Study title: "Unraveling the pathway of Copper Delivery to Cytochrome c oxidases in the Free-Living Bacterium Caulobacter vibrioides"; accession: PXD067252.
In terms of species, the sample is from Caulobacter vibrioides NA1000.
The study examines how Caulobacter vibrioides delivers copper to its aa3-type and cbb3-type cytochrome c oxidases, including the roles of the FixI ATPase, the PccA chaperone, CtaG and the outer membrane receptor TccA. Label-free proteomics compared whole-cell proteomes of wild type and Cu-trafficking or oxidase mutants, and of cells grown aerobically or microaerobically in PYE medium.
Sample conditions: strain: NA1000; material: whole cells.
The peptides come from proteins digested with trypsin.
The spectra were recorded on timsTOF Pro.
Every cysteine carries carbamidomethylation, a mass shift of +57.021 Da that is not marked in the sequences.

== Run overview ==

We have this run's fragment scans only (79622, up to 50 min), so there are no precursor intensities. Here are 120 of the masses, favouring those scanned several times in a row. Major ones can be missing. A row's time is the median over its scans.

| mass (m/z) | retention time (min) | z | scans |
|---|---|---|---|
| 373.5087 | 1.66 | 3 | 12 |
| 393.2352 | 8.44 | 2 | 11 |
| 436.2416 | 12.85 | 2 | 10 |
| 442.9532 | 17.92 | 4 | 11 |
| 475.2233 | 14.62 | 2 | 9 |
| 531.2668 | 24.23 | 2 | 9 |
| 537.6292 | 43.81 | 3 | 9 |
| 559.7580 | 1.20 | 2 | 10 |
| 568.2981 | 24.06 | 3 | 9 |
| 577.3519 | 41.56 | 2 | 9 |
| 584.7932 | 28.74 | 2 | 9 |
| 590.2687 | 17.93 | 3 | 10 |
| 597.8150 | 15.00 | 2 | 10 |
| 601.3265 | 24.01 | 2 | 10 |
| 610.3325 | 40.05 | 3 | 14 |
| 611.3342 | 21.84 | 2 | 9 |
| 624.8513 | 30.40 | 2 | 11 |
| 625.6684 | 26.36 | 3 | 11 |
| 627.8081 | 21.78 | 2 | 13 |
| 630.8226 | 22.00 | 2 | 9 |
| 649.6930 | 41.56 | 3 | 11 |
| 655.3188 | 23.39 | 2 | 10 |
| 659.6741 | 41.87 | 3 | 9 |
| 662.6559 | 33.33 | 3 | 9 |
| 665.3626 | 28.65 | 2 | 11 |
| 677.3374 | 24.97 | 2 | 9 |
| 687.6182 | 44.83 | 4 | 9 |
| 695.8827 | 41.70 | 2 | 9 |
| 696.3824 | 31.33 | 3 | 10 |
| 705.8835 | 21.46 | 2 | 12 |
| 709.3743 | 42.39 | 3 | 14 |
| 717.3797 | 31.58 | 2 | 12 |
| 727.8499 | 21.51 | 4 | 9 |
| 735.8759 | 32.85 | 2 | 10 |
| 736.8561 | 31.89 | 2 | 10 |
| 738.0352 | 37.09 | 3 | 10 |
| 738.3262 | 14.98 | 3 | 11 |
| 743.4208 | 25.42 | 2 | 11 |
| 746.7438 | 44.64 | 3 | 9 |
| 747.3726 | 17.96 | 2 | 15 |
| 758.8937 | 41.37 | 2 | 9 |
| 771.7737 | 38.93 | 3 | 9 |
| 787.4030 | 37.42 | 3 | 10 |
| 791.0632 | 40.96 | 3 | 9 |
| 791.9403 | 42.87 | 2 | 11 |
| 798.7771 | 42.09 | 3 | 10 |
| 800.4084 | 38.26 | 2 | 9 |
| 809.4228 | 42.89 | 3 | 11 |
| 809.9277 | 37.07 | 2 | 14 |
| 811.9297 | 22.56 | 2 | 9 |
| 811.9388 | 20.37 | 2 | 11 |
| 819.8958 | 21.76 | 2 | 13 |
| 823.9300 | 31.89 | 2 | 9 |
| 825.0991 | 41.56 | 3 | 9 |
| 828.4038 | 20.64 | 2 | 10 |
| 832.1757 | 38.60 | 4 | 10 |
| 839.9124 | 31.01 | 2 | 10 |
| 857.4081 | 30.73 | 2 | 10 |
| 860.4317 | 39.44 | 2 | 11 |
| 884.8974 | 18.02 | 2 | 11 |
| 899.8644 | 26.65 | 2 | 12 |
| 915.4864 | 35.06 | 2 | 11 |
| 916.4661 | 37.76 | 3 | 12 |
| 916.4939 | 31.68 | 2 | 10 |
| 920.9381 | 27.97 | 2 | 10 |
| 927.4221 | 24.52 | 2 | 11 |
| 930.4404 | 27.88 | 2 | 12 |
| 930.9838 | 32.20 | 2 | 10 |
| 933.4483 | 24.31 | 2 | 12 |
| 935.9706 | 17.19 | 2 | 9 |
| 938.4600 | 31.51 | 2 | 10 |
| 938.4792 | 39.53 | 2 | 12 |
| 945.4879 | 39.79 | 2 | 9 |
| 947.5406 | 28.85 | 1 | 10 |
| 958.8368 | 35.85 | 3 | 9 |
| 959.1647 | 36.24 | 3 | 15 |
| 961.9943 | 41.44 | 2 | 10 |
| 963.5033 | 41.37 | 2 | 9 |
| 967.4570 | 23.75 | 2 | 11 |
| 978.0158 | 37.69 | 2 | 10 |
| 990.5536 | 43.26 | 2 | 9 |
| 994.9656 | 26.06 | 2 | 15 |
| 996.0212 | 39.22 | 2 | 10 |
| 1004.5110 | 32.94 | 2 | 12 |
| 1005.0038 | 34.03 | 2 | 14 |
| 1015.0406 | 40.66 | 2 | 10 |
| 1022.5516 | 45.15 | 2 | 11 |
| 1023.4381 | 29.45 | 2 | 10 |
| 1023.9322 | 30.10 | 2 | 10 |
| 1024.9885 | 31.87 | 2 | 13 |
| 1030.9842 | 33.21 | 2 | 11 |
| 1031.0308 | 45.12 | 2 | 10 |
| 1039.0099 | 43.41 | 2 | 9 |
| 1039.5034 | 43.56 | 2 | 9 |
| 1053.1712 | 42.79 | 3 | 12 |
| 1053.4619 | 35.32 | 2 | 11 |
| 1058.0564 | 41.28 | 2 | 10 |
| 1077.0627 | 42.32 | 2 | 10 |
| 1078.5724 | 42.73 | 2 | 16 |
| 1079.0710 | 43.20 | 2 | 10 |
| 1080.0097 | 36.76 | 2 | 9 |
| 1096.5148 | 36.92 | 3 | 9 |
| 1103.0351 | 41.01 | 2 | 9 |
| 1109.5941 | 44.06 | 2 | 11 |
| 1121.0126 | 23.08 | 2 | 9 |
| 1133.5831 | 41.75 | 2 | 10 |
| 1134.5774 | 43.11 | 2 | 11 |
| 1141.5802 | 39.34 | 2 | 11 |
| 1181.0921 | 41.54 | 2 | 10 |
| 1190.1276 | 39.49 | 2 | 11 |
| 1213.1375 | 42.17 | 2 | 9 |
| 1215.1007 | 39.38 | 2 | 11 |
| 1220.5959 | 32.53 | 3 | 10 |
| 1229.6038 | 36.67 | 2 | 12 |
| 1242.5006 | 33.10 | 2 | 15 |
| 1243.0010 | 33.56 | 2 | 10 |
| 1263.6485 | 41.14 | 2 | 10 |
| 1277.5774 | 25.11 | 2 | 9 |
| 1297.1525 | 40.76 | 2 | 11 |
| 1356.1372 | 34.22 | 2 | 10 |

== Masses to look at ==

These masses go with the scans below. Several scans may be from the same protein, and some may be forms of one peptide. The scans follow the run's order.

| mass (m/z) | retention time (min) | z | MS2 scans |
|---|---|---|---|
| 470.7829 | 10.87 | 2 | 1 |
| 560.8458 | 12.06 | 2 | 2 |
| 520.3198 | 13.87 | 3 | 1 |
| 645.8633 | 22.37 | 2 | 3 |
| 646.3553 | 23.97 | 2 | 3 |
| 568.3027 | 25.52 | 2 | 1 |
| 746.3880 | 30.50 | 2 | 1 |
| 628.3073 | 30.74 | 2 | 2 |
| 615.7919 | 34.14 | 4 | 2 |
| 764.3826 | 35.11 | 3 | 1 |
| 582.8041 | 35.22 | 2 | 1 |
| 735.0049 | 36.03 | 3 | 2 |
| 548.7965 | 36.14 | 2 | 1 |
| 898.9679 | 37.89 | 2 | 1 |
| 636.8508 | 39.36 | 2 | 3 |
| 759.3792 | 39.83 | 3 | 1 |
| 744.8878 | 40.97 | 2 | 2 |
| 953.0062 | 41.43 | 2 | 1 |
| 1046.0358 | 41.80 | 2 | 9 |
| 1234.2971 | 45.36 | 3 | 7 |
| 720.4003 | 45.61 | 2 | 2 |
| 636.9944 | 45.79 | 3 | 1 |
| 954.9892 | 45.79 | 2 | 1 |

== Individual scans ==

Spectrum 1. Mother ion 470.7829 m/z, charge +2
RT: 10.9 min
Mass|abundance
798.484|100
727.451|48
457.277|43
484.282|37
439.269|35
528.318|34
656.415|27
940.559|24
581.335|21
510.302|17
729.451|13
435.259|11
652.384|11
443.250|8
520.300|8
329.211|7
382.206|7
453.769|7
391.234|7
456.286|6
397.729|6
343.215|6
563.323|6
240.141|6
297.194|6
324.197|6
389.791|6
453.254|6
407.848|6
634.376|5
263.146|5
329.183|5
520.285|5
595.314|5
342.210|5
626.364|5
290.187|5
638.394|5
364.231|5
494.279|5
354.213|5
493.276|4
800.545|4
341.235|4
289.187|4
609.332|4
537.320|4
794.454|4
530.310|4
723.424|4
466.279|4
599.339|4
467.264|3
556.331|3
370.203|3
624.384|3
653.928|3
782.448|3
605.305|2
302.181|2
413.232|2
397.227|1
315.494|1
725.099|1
Fragment annotation: y3 289.187, y5 457.277, y6 528.318, y7 656.415, y8 727.451, y8(2+) 364.231, y9 798.484, y10(2+) 435.259, b6 484.282, b7 581.335, b8 652.384, b9 723.424, b10 794.454, b10(2+) 397.729, y9-17(2+) 391.234, b6-18 466.279, b6-17 467.264, b7-18 563.323, b8-18 634.376, a8 624.384, precursor 940.559, int KAP 297.194
Best candidate: AAAAKAPAAAK, probability 0.99
From: ATP synthase subunit beta (atpD, Q9A2V9)

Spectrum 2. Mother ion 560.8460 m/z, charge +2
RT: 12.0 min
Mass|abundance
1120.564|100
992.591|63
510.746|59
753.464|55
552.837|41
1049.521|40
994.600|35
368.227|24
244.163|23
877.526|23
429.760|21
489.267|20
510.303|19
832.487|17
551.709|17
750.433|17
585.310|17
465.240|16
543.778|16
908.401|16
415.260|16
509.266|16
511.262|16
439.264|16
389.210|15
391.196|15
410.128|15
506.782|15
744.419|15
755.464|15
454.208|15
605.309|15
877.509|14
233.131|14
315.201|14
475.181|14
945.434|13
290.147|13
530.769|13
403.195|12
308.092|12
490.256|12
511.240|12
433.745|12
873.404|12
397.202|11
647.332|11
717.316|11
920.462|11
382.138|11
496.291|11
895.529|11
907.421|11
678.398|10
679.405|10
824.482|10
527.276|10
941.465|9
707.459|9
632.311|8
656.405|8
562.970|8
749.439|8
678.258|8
Fragment annotation: y2 244.163, y3 315.201, y7 656.405, y8 753.464, y10 895.529, y11 992.591, b4 368.227, b10 877.526, b10(2+) 439.264, int PKAAAA 510.303
Best candidate: KPAAPKAAAAPK, probability 0.99
From: ATP synthase subunit beta (atpD, Q9A2V9)

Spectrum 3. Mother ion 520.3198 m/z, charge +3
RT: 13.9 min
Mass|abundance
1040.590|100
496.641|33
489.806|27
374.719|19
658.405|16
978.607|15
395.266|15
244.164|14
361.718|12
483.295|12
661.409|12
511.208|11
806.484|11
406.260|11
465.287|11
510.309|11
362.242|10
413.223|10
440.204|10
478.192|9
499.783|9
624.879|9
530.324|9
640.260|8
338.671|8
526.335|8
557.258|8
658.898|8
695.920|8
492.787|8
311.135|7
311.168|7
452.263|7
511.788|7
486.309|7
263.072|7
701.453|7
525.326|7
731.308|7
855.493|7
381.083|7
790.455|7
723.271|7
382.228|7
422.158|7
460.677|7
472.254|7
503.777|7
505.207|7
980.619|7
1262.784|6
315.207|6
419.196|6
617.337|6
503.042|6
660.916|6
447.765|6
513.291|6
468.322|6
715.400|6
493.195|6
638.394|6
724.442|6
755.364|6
Fragment annotation: y2 244.164, y3 315.207, y5 483.295, y10 978.607, y10(2+) 489.806, y11(2+) 525.326, y15(2+) 695.920, y16(3+) 496.641, b4 311.168, b6 510.309, b15(2+) 658.405, b12-17(2+) 530.324
Best candidate: APAAAKAPAAKKPAAPK, probability 0.90
From: ATP synthase subunit beta (atpD, Q9A2V9)

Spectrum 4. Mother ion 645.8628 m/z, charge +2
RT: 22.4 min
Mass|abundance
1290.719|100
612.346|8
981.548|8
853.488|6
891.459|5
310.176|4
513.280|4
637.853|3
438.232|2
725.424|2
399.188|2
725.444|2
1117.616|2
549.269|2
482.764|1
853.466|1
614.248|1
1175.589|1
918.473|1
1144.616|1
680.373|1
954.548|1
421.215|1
Fragment annotation: y2 310.176, y3 438.232, b4 513.280, b5 612.346, b6 725.424, b7 853.488, b8 981.548, b9 1144.616, y3-17 421.215, y4-17 549.269, b8-17(2+) 482.764, precursor 1290.719
Best candidate: RVQEVLQQYK, probability 0.99
From: ATP synthase subunit beta (atpD, Q9A2V9)

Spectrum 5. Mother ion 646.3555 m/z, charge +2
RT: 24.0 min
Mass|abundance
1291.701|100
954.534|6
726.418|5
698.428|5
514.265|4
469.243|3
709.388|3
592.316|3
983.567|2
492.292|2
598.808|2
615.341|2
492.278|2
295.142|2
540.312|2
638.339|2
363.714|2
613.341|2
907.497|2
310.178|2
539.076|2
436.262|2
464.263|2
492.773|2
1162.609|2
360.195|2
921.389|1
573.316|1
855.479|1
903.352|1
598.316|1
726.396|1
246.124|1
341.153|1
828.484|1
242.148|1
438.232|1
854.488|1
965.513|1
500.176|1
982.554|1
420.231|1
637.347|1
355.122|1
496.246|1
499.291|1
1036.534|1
Compared with scan 4, this peptide measures about 0.99 Da heavier. Shared peaks include that scan's y2 and y3. Shifted by that mass: that scan's b4 to 514.265, b5 to 613.341, b6 to 726.418, b7 to 854.488, b8 to 982.554.
Fragment annotation: y2 310.178, y3 438.232, y7 907.497, y8 1036.534, b4 514.265, b5 613.341, b6 726.418, b6(2+) 363.714, b7 854.488, b8 982.554, b9(2+) 573.316, b4-18 496.246, b6-17 709.388, b8-17 965.513, a6 698.428, precursor-18(2+) 637.347, precursor 1291.701
Best candidate: RVQ[Deamidated]EVLQQYK, probability 0.90
From: ATP synthase subunit beta (atpD, Q9A2V9)

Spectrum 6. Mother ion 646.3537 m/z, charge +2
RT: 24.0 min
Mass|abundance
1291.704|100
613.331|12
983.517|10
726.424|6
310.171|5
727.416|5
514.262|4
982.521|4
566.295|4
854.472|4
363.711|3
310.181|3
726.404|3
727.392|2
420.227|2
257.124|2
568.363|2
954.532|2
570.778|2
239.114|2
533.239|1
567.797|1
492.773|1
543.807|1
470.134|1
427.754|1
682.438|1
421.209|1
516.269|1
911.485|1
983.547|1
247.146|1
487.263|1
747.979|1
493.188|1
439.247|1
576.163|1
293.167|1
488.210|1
Same precursor as scan 5 and at about the same time. The peaks in common include scan 5's b4, b5, b6, b6(2+), b7 and y2.
Fragment annotation: y2 310.171, y4 566.295, b4 514.262, b5 613.331, b6 726.424, b6(2+) 363.711, b7 854.472, b8 982.521, y3-18 420.227, y3-17 421.209, a8 954.532, precursor 1291.704
Best candidate: RVQ[Deamidated]EVLQQYK, probability 0.95
From: ATP synthase subunit beta (atpD, Q9A2V9)

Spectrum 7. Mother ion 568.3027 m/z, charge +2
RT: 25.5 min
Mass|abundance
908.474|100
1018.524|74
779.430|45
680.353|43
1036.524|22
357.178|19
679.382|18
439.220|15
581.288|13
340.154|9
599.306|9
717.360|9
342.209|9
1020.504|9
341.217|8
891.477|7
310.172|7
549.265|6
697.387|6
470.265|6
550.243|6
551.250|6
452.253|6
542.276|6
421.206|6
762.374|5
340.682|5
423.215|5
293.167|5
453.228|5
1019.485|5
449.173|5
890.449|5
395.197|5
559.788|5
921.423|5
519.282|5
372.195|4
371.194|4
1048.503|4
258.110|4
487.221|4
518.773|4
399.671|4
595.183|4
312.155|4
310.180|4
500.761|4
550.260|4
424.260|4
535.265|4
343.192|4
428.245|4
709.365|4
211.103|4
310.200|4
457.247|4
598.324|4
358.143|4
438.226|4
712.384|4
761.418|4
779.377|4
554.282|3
Fragment annotation: y2 310.172, y3 439.220, y5 680.353, y5(2+) 340.682, y6 779.430, y7 908.474, y8 1036.524, y8(2+) 518.773, b3 357.178, b6 697.387, y3-18 421.206, y4-18 549.265, y4-17 550.243, y7-18 890.449, y8-18 1018.524, y8-17 1019.485, b3-17 340.154, b6-18 679.382, precursor-17(2+) 559.788, int QE 258.110, int VLQ 341.217, int LQQ[Deamidated] 371.194
Best candidate: VQEVLQQ[Deamidated]YK, probability 0.98
From: ATP synthase subunit beta (atpD, Q9A2V9)

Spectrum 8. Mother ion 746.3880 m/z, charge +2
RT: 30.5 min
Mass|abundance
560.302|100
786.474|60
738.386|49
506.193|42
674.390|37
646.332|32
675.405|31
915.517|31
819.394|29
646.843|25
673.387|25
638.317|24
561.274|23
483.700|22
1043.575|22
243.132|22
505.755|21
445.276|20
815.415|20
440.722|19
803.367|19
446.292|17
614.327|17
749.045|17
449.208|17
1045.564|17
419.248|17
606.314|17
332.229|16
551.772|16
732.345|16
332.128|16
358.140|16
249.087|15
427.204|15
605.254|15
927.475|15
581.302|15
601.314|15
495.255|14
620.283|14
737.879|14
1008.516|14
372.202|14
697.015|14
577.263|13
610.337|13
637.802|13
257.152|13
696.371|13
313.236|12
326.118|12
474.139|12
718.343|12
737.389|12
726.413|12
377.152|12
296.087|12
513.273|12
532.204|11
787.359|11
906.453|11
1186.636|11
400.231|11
Fragment annotation: y4 445.276, y5 560.302, y6 673.387, y7 786.474, y8 915.517, y9 1043.575, y11(2+) 646.332, b4 449.208, b5 577.263, b7 819.394, precursor-18(2+) 737.389, precursor-17(2+) 737.879, int TM[Oxidation]Q 377.152, int TM[Oxidation]QE 506.193
Best candidate: TVTM[Oxidation]QELIN[Deamidated]NIAK, probability 0.90; or TVTM[Oxidation]QELINN[Deamidated]IAK, probability 0.05
From: ATP synthase subunit beta (atpD, Q9A2V9)

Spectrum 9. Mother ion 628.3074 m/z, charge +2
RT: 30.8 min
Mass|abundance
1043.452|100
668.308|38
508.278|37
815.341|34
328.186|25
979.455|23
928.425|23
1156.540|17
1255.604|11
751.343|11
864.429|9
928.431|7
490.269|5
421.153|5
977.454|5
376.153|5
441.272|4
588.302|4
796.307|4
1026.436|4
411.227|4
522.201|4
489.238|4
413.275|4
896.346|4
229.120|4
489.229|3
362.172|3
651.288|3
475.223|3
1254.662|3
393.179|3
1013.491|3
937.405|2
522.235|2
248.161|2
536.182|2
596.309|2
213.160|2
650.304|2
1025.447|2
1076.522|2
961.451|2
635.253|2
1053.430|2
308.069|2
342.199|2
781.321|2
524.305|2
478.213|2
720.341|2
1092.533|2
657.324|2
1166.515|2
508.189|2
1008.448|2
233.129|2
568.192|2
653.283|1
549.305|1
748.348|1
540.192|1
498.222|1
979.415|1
Fragment annotation: y2 248.161, y3 411.227, y4 508.278, y5 668.308, y6 815.341, y7 928.425, y8 1043.452, y8(2+) 522.235, y9 1156.540, b2 213.160, b3 328.186, b4 441.272, b5 588.302, b6 748.348, b8 1008.448, y4-18 490.269, y5-18 650.304, y5-17 651.288, y6-64 751.343, y7-64 864.429, y8-64 979.455, y8-18 1025.447, y8-17 1026.436, y9-64 1092.533, b5-64 524.305, a4 413.275, a6 720.341, precursor-64(2+) 596.309, precursor 1255.604, int ID 229.120, int PYT 362.172, int DLM[Oxidation] 376.153, int CPY 421.153, int IDLM[Oxidation] 489.238, int CPYT 522.201, int DLM[Oxidation]C 536.182, int M[Oxidation]CPY 568.192
Best candidate: VIDLM[Oxidation]CPYTK, probability 0.99
From: ATP synthase subunit beta (atpD, Q9A2V9)

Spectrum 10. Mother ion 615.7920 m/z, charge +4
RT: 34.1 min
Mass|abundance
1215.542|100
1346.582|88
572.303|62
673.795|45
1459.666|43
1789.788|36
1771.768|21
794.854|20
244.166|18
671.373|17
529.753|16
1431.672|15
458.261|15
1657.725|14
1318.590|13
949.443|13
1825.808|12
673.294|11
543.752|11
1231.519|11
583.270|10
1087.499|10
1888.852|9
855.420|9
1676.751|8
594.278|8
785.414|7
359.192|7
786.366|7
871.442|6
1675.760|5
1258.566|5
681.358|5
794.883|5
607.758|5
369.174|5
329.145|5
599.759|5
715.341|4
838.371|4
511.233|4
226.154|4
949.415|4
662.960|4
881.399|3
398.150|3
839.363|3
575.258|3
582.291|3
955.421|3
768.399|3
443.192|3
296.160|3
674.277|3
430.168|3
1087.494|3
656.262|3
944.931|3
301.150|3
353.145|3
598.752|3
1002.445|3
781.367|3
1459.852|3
Fragment annotation: y2 244.166, y3 359.192, y4 458.261, y5 572.303, y6 671.373, y7 785.414, b6 673.294, b7 786.366, b8 949.443, b9(2+) 543.752, b10 1215.542, b11 1346.582, b11(2+) 673.795, b12 1459.666, b13(2+) 794.854, b14 1675.760, b14(2+) 838.371, b15 1789.788, b16 1888.852, b16(2+) 944.931, y2-18 226.154, y7-17 768.399, y8-17 855.420, b6-17 656.262, b10-17(2+) 599.759, b14-18 1657.725, b15-18 1771.768, a11 1318.590, a12 1431.672, int SNV 301.150, int NVD 329.145, int HEM 398.150, int HEMI 511.233, b14 M+1 1676.751
Best candidate: TREGNDLYHEMIESNVNVDPK, probability 0.99
From: ATP synthase subunit beta (atpD, Q9A2V9)

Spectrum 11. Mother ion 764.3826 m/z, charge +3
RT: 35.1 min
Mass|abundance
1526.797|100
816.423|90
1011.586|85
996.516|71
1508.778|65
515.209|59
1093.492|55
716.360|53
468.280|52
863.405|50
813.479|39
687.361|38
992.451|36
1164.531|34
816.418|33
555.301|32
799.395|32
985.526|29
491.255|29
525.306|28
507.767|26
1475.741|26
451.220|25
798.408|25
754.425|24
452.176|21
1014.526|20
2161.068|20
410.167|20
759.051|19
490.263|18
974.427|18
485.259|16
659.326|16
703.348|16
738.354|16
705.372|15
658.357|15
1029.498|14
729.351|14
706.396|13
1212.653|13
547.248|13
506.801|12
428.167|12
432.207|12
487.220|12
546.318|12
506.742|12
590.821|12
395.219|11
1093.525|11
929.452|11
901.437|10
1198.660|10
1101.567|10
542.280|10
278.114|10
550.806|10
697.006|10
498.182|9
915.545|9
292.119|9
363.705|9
Fragment annotation: y6 716.360, y7 863.405, y7(2+) 432.207, y8 992.451, y9 1093.492, y9(2+) 547.248, y10 1164.531, y13 1475.741, y13(2+) 738.354, b5 468.280, b6 525.306, b8 816.423, b10 1014.526, b12 1198.660, y8-18 974.427, y9-64 1029.498, y13-18(2+) 729.351, b8-18 798.408, b8-17 799.395, b10-18 996.516
Best candidate: IPSAVGYQPTLATEM[Oxidation]GNLQER, probability 0.90
From: ATP synthase subunit beta (atpD, Q9A2V9)

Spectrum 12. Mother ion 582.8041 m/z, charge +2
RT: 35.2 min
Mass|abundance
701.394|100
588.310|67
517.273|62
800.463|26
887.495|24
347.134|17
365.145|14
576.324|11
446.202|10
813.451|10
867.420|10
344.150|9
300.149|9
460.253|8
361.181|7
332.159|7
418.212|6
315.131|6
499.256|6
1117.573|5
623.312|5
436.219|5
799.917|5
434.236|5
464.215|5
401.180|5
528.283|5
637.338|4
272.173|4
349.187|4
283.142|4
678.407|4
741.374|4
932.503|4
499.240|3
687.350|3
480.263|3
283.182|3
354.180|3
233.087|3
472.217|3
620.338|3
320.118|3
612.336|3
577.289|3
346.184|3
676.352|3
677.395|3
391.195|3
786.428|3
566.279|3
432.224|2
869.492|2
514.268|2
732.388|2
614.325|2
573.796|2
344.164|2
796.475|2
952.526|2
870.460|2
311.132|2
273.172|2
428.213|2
Fragment annotation: y3 361.181, y4 460.253, y5 517.273, y6 588.310, y7 701.394, y8 800.463, y9 887.495, b4 365.145, b5 464.215, y9-18 869.492, y9-17 870.460, b4-18 347.134, b5-18 446.202, b8-18 687.350, a5 436.219, precursor-18(2+) 573.796
Best candidate: GGYSVLAGVGER, probability 0.99
From: ATP synthase subunit beta (atpD, Q9A2V9)

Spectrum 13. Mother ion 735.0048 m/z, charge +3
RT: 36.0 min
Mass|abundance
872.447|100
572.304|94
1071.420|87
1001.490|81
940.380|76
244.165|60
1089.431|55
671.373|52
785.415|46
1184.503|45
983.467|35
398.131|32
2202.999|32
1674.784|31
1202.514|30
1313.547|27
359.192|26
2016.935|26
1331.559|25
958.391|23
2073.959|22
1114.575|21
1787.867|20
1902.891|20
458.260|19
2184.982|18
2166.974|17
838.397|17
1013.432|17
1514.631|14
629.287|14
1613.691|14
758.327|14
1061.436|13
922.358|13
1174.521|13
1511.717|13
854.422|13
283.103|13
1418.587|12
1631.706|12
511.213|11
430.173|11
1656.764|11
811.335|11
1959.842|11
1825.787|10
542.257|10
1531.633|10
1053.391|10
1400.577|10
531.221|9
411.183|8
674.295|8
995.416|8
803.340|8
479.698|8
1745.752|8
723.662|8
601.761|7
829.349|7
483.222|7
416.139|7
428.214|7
Against scan 10, the neutral mass is about 257.15 Da lighter. Shared peaks include scan 10's y2, y3, y4, y5, y6 and y7. Shifted by that mass: that scan's b6 to 416.139 (b4 here), b10 to 958.391 (b8 here), b11 to 1089.431 (b9 here), b12 to 1202.514 (b10 here), b14 to 1418.587 (b12 here).
Fragment annotation: y2 244.165, y3 359.192, y4 458.260, y5 572.304, y6 671.373, y7 785.415, y8 872.447, y9 1001.490, y10 1114.575, y13 1511.717, y14 1674.784, y15 1787.867, y16 1902.891, y17 2016.935, y18 2073.959, b4 416.139, b7 829.349, b8 958.391, b8(2+) 479.698, b9 1089.431, b10 1202.514, b10(2+) 601.761, b11 1331.559, b12 1418.587, b14 1631.706, b15 1745.752, b17 1959.842, y8-17(2+) 428.214, y14-18 1656.764, b3-18 283.103, b4-18 398.131, b5-18 511.213, b7-18 811.335, b8-18 940.380, b9-18 1071.420, b10-18 1184.503, b11-18 1313.547, b12-18 1400.577, b13-18 1514.631, b14-18 1613.691, a9 1061.436, a10 1174.521, precursor 2202.999, int YHE 430.173
Best candidate: EGNDLYHEMIESNVNVDPK, probability 0.99
From: ATP synthase subunit beta (atpD, Q9A2V9)

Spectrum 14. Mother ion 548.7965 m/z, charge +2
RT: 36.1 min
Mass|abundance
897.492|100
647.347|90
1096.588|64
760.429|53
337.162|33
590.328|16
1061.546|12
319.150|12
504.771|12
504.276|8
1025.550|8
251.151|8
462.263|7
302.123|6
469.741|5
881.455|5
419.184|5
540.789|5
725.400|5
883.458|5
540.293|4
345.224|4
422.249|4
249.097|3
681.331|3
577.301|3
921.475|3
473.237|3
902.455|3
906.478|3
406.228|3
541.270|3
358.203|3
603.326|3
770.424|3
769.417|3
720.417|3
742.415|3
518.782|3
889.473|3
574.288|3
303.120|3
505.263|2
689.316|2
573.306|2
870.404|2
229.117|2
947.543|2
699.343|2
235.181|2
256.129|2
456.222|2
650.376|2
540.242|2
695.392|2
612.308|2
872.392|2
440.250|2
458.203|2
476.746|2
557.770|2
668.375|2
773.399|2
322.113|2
Fragment annotation: y4 462.263, y5 590.328, y6 647.347, y7 760.429, y8 897.492, y9 1025.550, b3 337.162, y5-17 573.306, y7-18 742.415, y9-18(2+) 504.276, y9-17(2+) 504.771, b3-18 319.150, precursor 1096.588, int HL 251.151
Best candidate: AQHLGQSTVR, probability 0.99
From: ATP synthase subunit beta (atpD, Q9A2V9)

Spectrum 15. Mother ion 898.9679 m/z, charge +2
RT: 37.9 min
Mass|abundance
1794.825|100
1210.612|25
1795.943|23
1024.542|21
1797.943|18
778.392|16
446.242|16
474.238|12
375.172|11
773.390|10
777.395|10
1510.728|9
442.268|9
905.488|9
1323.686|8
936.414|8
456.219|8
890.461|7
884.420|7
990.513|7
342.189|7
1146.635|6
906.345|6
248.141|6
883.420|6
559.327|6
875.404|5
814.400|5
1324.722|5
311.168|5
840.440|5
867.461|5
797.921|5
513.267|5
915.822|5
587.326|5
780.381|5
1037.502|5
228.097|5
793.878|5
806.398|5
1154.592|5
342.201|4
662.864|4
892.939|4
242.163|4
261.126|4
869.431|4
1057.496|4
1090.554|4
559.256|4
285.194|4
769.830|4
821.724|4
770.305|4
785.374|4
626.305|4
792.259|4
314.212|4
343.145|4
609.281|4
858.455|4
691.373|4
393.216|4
Fragment annotation: y7 814.400, y9 1024.542, y11 1210.612, y12 1323.686, b2 261.126, b3 375.172, b4 474.238, b5 587.326, b7 773.390, b4-18 456.219, a4 446.242, a5 559.327, precursor-17(2+) 890.461
Best candidate: IM[Oxidation]NVIGEPIDEQGPIR, probability 0.90
From: ATP synthase subunit beta (atpD, Q9A2V9)

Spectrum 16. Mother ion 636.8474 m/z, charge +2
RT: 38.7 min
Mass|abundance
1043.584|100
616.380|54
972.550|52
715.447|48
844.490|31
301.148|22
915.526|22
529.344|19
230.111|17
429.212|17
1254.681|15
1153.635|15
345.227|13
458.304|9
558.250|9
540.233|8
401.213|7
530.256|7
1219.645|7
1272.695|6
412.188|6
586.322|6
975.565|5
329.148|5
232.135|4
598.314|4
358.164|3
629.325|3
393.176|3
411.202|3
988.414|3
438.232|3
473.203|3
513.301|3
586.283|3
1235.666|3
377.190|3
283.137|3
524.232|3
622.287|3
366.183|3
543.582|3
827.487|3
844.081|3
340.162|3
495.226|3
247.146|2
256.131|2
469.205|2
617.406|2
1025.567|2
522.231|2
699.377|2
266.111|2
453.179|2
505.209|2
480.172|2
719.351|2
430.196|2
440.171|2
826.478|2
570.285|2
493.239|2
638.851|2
Fragment annotation: y3 345.227, y4 458.304, y5 529.344, y6 616.380, y7 715.447, y8 844.490, y9 915.526, y10 972.550, y11 1043.584, y12(2+) 586.322, b2 230.111, b3 301.148, b5 429.212, b6 558.250, y8-18 826.478, y11-18 1025.567, y12-18 1153.635, b3-18 283.137, b4-18 340.162, b5-18 411.202, b5-17 412.188, b6-18 540.233, a5 401.213, a6 530.256, precursor 1272.695, int AGAE 329.148
Best candidate: TQAGAEVSALLGR, probability 0.99
From: ATP synthase subunit beta (atpD, Q9A2V9)

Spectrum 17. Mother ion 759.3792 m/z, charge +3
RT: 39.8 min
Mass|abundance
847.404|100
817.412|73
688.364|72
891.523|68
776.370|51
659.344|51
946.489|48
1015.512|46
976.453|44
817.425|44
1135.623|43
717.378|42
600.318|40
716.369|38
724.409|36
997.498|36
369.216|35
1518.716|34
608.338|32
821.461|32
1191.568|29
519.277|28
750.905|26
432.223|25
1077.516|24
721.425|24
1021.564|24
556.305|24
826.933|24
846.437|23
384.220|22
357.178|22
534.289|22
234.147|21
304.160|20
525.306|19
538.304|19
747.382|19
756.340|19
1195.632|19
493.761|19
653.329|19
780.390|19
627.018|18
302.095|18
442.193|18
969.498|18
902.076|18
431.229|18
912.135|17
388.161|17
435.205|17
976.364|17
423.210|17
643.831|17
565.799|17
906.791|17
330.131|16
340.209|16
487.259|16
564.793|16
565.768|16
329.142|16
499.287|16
Fragment annotation: y2 304.160, y3 432.223, y5 659.344, y6 716.369, y7 847.404, y8 976.453, y9 1077.516, b4 369.216, b6 525.306, b7 688.364, b8 817.412, b10 1015.512, y10-18(2+) 565.768, b10-18 997.498
Best candidate: IPSAVGYQ[Deamidated]PTLATEMGNLQER, probability 0.98
From: ATP synthase subunit beta (atpD, Q9A2V9)

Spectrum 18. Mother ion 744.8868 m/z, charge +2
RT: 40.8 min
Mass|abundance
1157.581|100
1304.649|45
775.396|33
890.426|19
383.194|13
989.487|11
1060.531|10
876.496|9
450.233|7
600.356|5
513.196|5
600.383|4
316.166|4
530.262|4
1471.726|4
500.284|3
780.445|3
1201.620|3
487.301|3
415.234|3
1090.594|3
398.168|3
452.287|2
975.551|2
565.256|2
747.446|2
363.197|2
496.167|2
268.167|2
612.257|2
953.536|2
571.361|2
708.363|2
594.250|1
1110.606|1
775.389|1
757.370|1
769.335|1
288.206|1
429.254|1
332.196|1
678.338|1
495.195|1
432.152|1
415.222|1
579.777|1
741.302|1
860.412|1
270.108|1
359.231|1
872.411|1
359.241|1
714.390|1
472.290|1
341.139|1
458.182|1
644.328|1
Fragment annotation: y3 363.197, y4 450.233, y5 565.256, y6 678.338, y7 775.396, y8 890.426, y9 989.487, y10 1060.531, y11 1157.581, y12 1304.649, b3 332.196, b4 429.254, b5 500.284, b7 714.390, y7-18 757.370, y8-18 872.411, a5 472.290, int PAV 268.167, int FPA 316.166, int PAVD 383.194, int FPAV 415.234
Best candidate: AIFPAVDPLDSTSR, probability 0.99
From: ATP synthase subunit beta (atpD, Q9A2V9)

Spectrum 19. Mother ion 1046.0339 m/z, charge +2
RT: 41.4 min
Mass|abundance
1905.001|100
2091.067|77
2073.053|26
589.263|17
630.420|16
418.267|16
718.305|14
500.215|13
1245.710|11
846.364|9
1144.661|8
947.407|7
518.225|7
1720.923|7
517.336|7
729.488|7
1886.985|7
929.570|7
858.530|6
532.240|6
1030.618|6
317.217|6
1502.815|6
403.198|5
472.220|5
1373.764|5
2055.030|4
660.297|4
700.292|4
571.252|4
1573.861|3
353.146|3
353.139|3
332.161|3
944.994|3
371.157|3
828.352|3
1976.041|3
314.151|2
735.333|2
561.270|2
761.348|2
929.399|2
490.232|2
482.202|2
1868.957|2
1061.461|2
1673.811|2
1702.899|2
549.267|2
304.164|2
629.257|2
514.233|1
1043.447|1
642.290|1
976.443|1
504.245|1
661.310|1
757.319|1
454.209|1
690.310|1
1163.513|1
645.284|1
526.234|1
Fragment annotation: y3 317.217, y4 418.267, y5 517.336, y6 630.420, y7 729.488, y8 858.530, y9 929.570, y10 1030.618, y11 1144.661, y12 1245.710, y13 1373.764, y14 1502.815, y15 1573.861, y16 1720.923, y18 1905.001, y19 1976.041, b4 371.157, b5 518.225, b6 589.263, b7 718.305, b8 846.364, b9 947.407, b10 1061.461, b16 1673.811, y16-18 1702.899, y18-18 1886.985, b4-18 353.146, b5-18 500.215, b6-18 571.252, b7-18 700.292, b8-18 828.352, b9-18 929.399, b10-18 1043.447, a5 490.232, a6 561.270, a7 690.310, precursor 2091.067, int PSF-18 314.151, int PSF 332.161, int APSF 403.198, int PSFAE 532.240, int PSFAEQ 660.297
Best candidate: DAPSFAEQTNTAEVLVTGIK, probability 0.99
From: ATP synthase subunit beta (atpD, Q9A2V9)

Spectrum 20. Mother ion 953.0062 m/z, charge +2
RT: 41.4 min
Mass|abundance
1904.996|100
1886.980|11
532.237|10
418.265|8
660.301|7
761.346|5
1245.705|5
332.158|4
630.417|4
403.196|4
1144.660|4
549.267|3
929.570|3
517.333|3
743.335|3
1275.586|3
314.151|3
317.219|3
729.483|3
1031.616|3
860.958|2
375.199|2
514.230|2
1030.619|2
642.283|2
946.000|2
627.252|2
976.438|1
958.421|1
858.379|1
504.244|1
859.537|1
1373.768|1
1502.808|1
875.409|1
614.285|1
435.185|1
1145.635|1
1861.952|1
Compared with scan 19, the neutral mass is about 186.06 Da lighter. Shared peaks include scan 19's y6, y7, y9, y10, y11, y12, y13 and y14. Moved by the same mass: scan 19's b7 to 532.237 (b5 here), b8 to 660.301 (b6 here), b9 to 761.346 (b7 here).
Fragment annotation: y3 317.219, y4 418.265, y5 517.333, y6 630.417, y7 729.483, y9 929.570, y10 1030.619, y11 1144.660, y12 1245.705, y13 1373.768, y14 1502.808, y16(2+) 860.958, b3 332.158, b4 403.196, b5 532.237, b6 660.301, b7 761.346, b9 976.438, b12 1275.586, b3-18 314.151, b5-18 514.230, b6-18 642.283, b7-18 743.335, b9-18 958.421, a5 504.244, precursor 1904.996, int SFAE 435.185
Best candidate: PSFAEQTNTAEVLVTGIK, probability 0.99
From: ATP synthase subunit beta (atpD, Q9A2V9)

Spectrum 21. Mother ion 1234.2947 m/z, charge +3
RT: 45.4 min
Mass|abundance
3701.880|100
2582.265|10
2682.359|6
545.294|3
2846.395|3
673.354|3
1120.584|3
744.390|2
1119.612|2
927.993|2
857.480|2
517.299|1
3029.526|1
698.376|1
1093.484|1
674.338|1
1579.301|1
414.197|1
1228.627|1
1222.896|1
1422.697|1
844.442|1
Fragment annotation: y18(2+) 927.993, y25 2582.265, y27(2+) 1422.697, b6 545.294, b7 673.354, b8 744.390, b9 857.480, b11 1119.612, y8-18 844.442, a6 517.299, precursor-17(3+) 1228.627
Best candidate: GSITSVQAIYVPADDLTDPAPATSFAHLDATTVLSR, probability 0.60; or anything else, probability 0.40
From: ATP synthase subunit beta (atpD, Q9A2V9), if the peptide is right

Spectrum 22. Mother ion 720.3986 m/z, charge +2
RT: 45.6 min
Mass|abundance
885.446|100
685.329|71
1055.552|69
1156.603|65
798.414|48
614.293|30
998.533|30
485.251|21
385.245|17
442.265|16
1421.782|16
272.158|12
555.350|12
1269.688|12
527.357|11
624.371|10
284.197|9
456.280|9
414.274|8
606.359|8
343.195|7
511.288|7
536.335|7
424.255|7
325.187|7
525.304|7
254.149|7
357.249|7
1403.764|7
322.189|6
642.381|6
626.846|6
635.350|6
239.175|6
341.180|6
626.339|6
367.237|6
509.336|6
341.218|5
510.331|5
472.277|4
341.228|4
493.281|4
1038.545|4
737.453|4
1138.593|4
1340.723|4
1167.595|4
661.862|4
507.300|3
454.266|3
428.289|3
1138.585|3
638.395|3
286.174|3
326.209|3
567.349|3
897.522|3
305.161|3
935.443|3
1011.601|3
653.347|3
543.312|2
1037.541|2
Fragment annotation: y2 322.189, y3 485.251, y4 614.293, y5 685.329, y6 798.414, y7 885.446, y8 998.533, y9 1055.552, y10 1156.603, y11 1269.688, y11(2+) 635.350, y12 1340.723, b3 284.197, b4 385.245, b5 442.265, b6 555.350, b7 642.381, y2-17 305.161, y9-18 1037.541, y10-18 1138.593, y11-18(2+) 626.339, y12-18(2+) 661.862, b4-18 367.237, b5-18 424.255, b7-18 624.371, b8-18 737.453, a4 357.249, a5 414.274, a6 527.357, int ALT 286.174, int ALTG 343.195, y11-18(2+) M+1 626.846
Best candidate: VALTGLSIAEYFR, probability 0.99
From: ATP synthase subunit beta (atpD, Q9A2V9)

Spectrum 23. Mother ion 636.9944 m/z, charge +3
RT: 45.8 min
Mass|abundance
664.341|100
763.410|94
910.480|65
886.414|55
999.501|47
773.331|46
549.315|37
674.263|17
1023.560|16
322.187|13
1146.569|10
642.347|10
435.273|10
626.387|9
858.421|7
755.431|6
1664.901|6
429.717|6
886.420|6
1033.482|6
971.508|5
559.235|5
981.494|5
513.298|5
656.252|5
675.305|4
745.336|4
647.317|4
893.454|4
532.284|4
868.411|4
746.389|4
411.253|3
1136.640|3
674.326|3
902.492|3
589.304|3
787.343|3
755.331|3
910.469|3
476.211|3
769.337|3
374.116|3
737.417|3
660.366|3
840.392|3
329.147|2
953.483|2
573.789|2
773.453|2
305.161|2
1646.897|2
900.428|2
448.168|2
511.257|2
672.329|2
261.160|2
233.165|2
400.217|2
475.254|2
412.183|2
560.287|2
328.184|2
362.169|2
Fragment annotation: y2 322.187, y3 435.273, y4 549.315, y5 664.341, y6 763.410, y7 910.480, y8 1023.560, y9 1136.640, y14 1664.901, b3 374.116, b5 559.235, b6 674.263, b7 773.331, b8 886.414, b9 999.501, b10 1146.569, b10(2+) 573.789, y2-17 305.161, y4-17 532.284, y5-17 647.317, y6-17 746.389, y7-17 893.454, y14-18 1646.897, b6-18 656.252, b8-18 868.411, b9-18 981.494, b12-17(2+) 672.329, a7 745.336, a8 858.421, a9 971.508, int LF-28 233.165, int LF 261.160, int DVL 328.184, int VDN 329.147, int FVD 362.169, int GKDV 400.217, int LFVD 475.254, int FVDN 476.211
Best candidate: DEEGKDVLLFVDNIFR, probability 0.99
From: ATP synthase subunit beta (atpD, Q9A2V9)

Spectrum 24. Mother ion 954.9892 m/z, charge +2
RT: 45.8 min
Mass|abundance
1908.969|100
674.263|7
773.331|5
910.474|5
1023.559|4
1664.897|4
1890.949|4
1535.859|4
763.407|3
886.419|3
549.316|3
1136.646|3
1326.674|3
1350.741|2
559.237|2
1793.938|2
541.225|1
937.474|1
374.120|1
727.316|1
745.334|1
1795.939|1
Same neutral mass as scan 23, at another charge and at about the same time. Recurring here: scan 23's b7, b8, y4, y6, y7, y8, y9 and y14.
Fragment annotation: y4 549.316, y6 763.407, y7 910.474, y8 1023.559, y9 1136.646, y11 1350.741, y13 1535.859, y14 1664.897, y15 1793.938, b3 374.120, b5 559.237, b6 674.263, b7 773.331, b8 886.419, b5-18 541.225, a7 745.334, precursor 1908.969
Best candidate: DEEGKDVLLFVDNIFR, probability 0.99
From: ATP synthase subunit beta (atpD, Q9A2V9)

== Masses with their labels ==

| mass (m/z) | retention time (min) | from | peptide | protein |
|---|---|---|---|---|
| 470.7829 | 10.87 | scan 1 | AAAAKAPAAAK | atpD |
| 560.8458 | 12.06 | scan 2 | KPAAPKAAAAPK | atpD |
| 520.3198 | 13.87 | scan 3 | APAAAKAPAAKKPAAPK | atpD |
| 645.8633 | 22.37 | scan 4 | RVQEVLQQYK | atpD |
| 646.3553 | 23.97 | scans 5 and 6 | RVQ[Deamidated]EVLQQYK | atpD |
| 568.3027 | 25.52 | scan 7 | VQEVLQQ[Deamidated]YK | atpD |
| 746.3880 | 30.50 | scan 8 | TVTM[Oxidation]QELIN[Deamidated]NIAK (site uncertain) | atpD |
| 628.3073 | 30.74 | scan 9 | VIDLM[Oxidation]CPYTK | atpD |
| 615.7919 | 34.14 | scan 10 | TREGNDLYHEMIESNVNVDPK | atpD |
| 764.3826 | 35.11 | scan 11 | IPSAVGYQPTLATEM[Oxidation]GNLQER | atpD |
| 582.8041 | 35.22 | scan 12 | GGYSVLAGVGER | atpD |
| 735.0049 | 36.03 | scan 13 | EGNDLYHEMIESNVNVDPK | atpD |
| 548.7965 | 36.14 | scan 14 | AQHLGQSTVR | atpD |
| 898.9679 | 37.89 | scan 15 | IM[Oxidation]NVIGEPIDEQGPIR | atpD |
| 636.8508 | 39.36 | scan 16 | TQAGAEVSALLGR | atpD |
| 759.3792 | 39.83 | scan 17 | IPSAVGYQ[Deamidated]PTLATEMGNLQER | atpD |
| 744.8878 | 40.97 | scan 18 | AIFPAVDPLDSTSR | atpD |
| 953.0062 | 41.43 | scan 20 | PSFAEQTNTAEVLVTGIK | atpD |
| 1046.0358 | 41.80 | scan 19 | DAPSFAEQTNTAEVLVTGIK | atpD |
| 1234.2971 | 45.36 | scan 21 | GSITSVQAIYVPADDLTDPAPATSFAHLDATTVLSR (uncertain) | atpD, if the peptide is right |
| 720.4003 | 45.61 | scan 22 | VALTGLSIAEYFR | atpD |
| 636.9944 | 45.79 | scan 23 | DEEGKDVLLFVDNIFR | atpD |
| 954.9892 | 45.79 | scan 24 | DEEGKDVLLFVDNIFR | atpD |

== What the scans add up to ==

- Scans 1, 2, 3, 4, 5, 6, 7, 8, 9, 10, 11, 12, 13, 14, 15, 16, 17, 18, 19, 20, 22, 23 and 24: 19 peptides of ATP synthase subunit beta (atpD, Q9A2V9). These scans cover residues 15-48, 106-115, 150-165, 175-204, 219-231, 234-266, 294-322, 324-357, 405-418 and 435-444 of its 539 residues. Scan 21 may belong here too.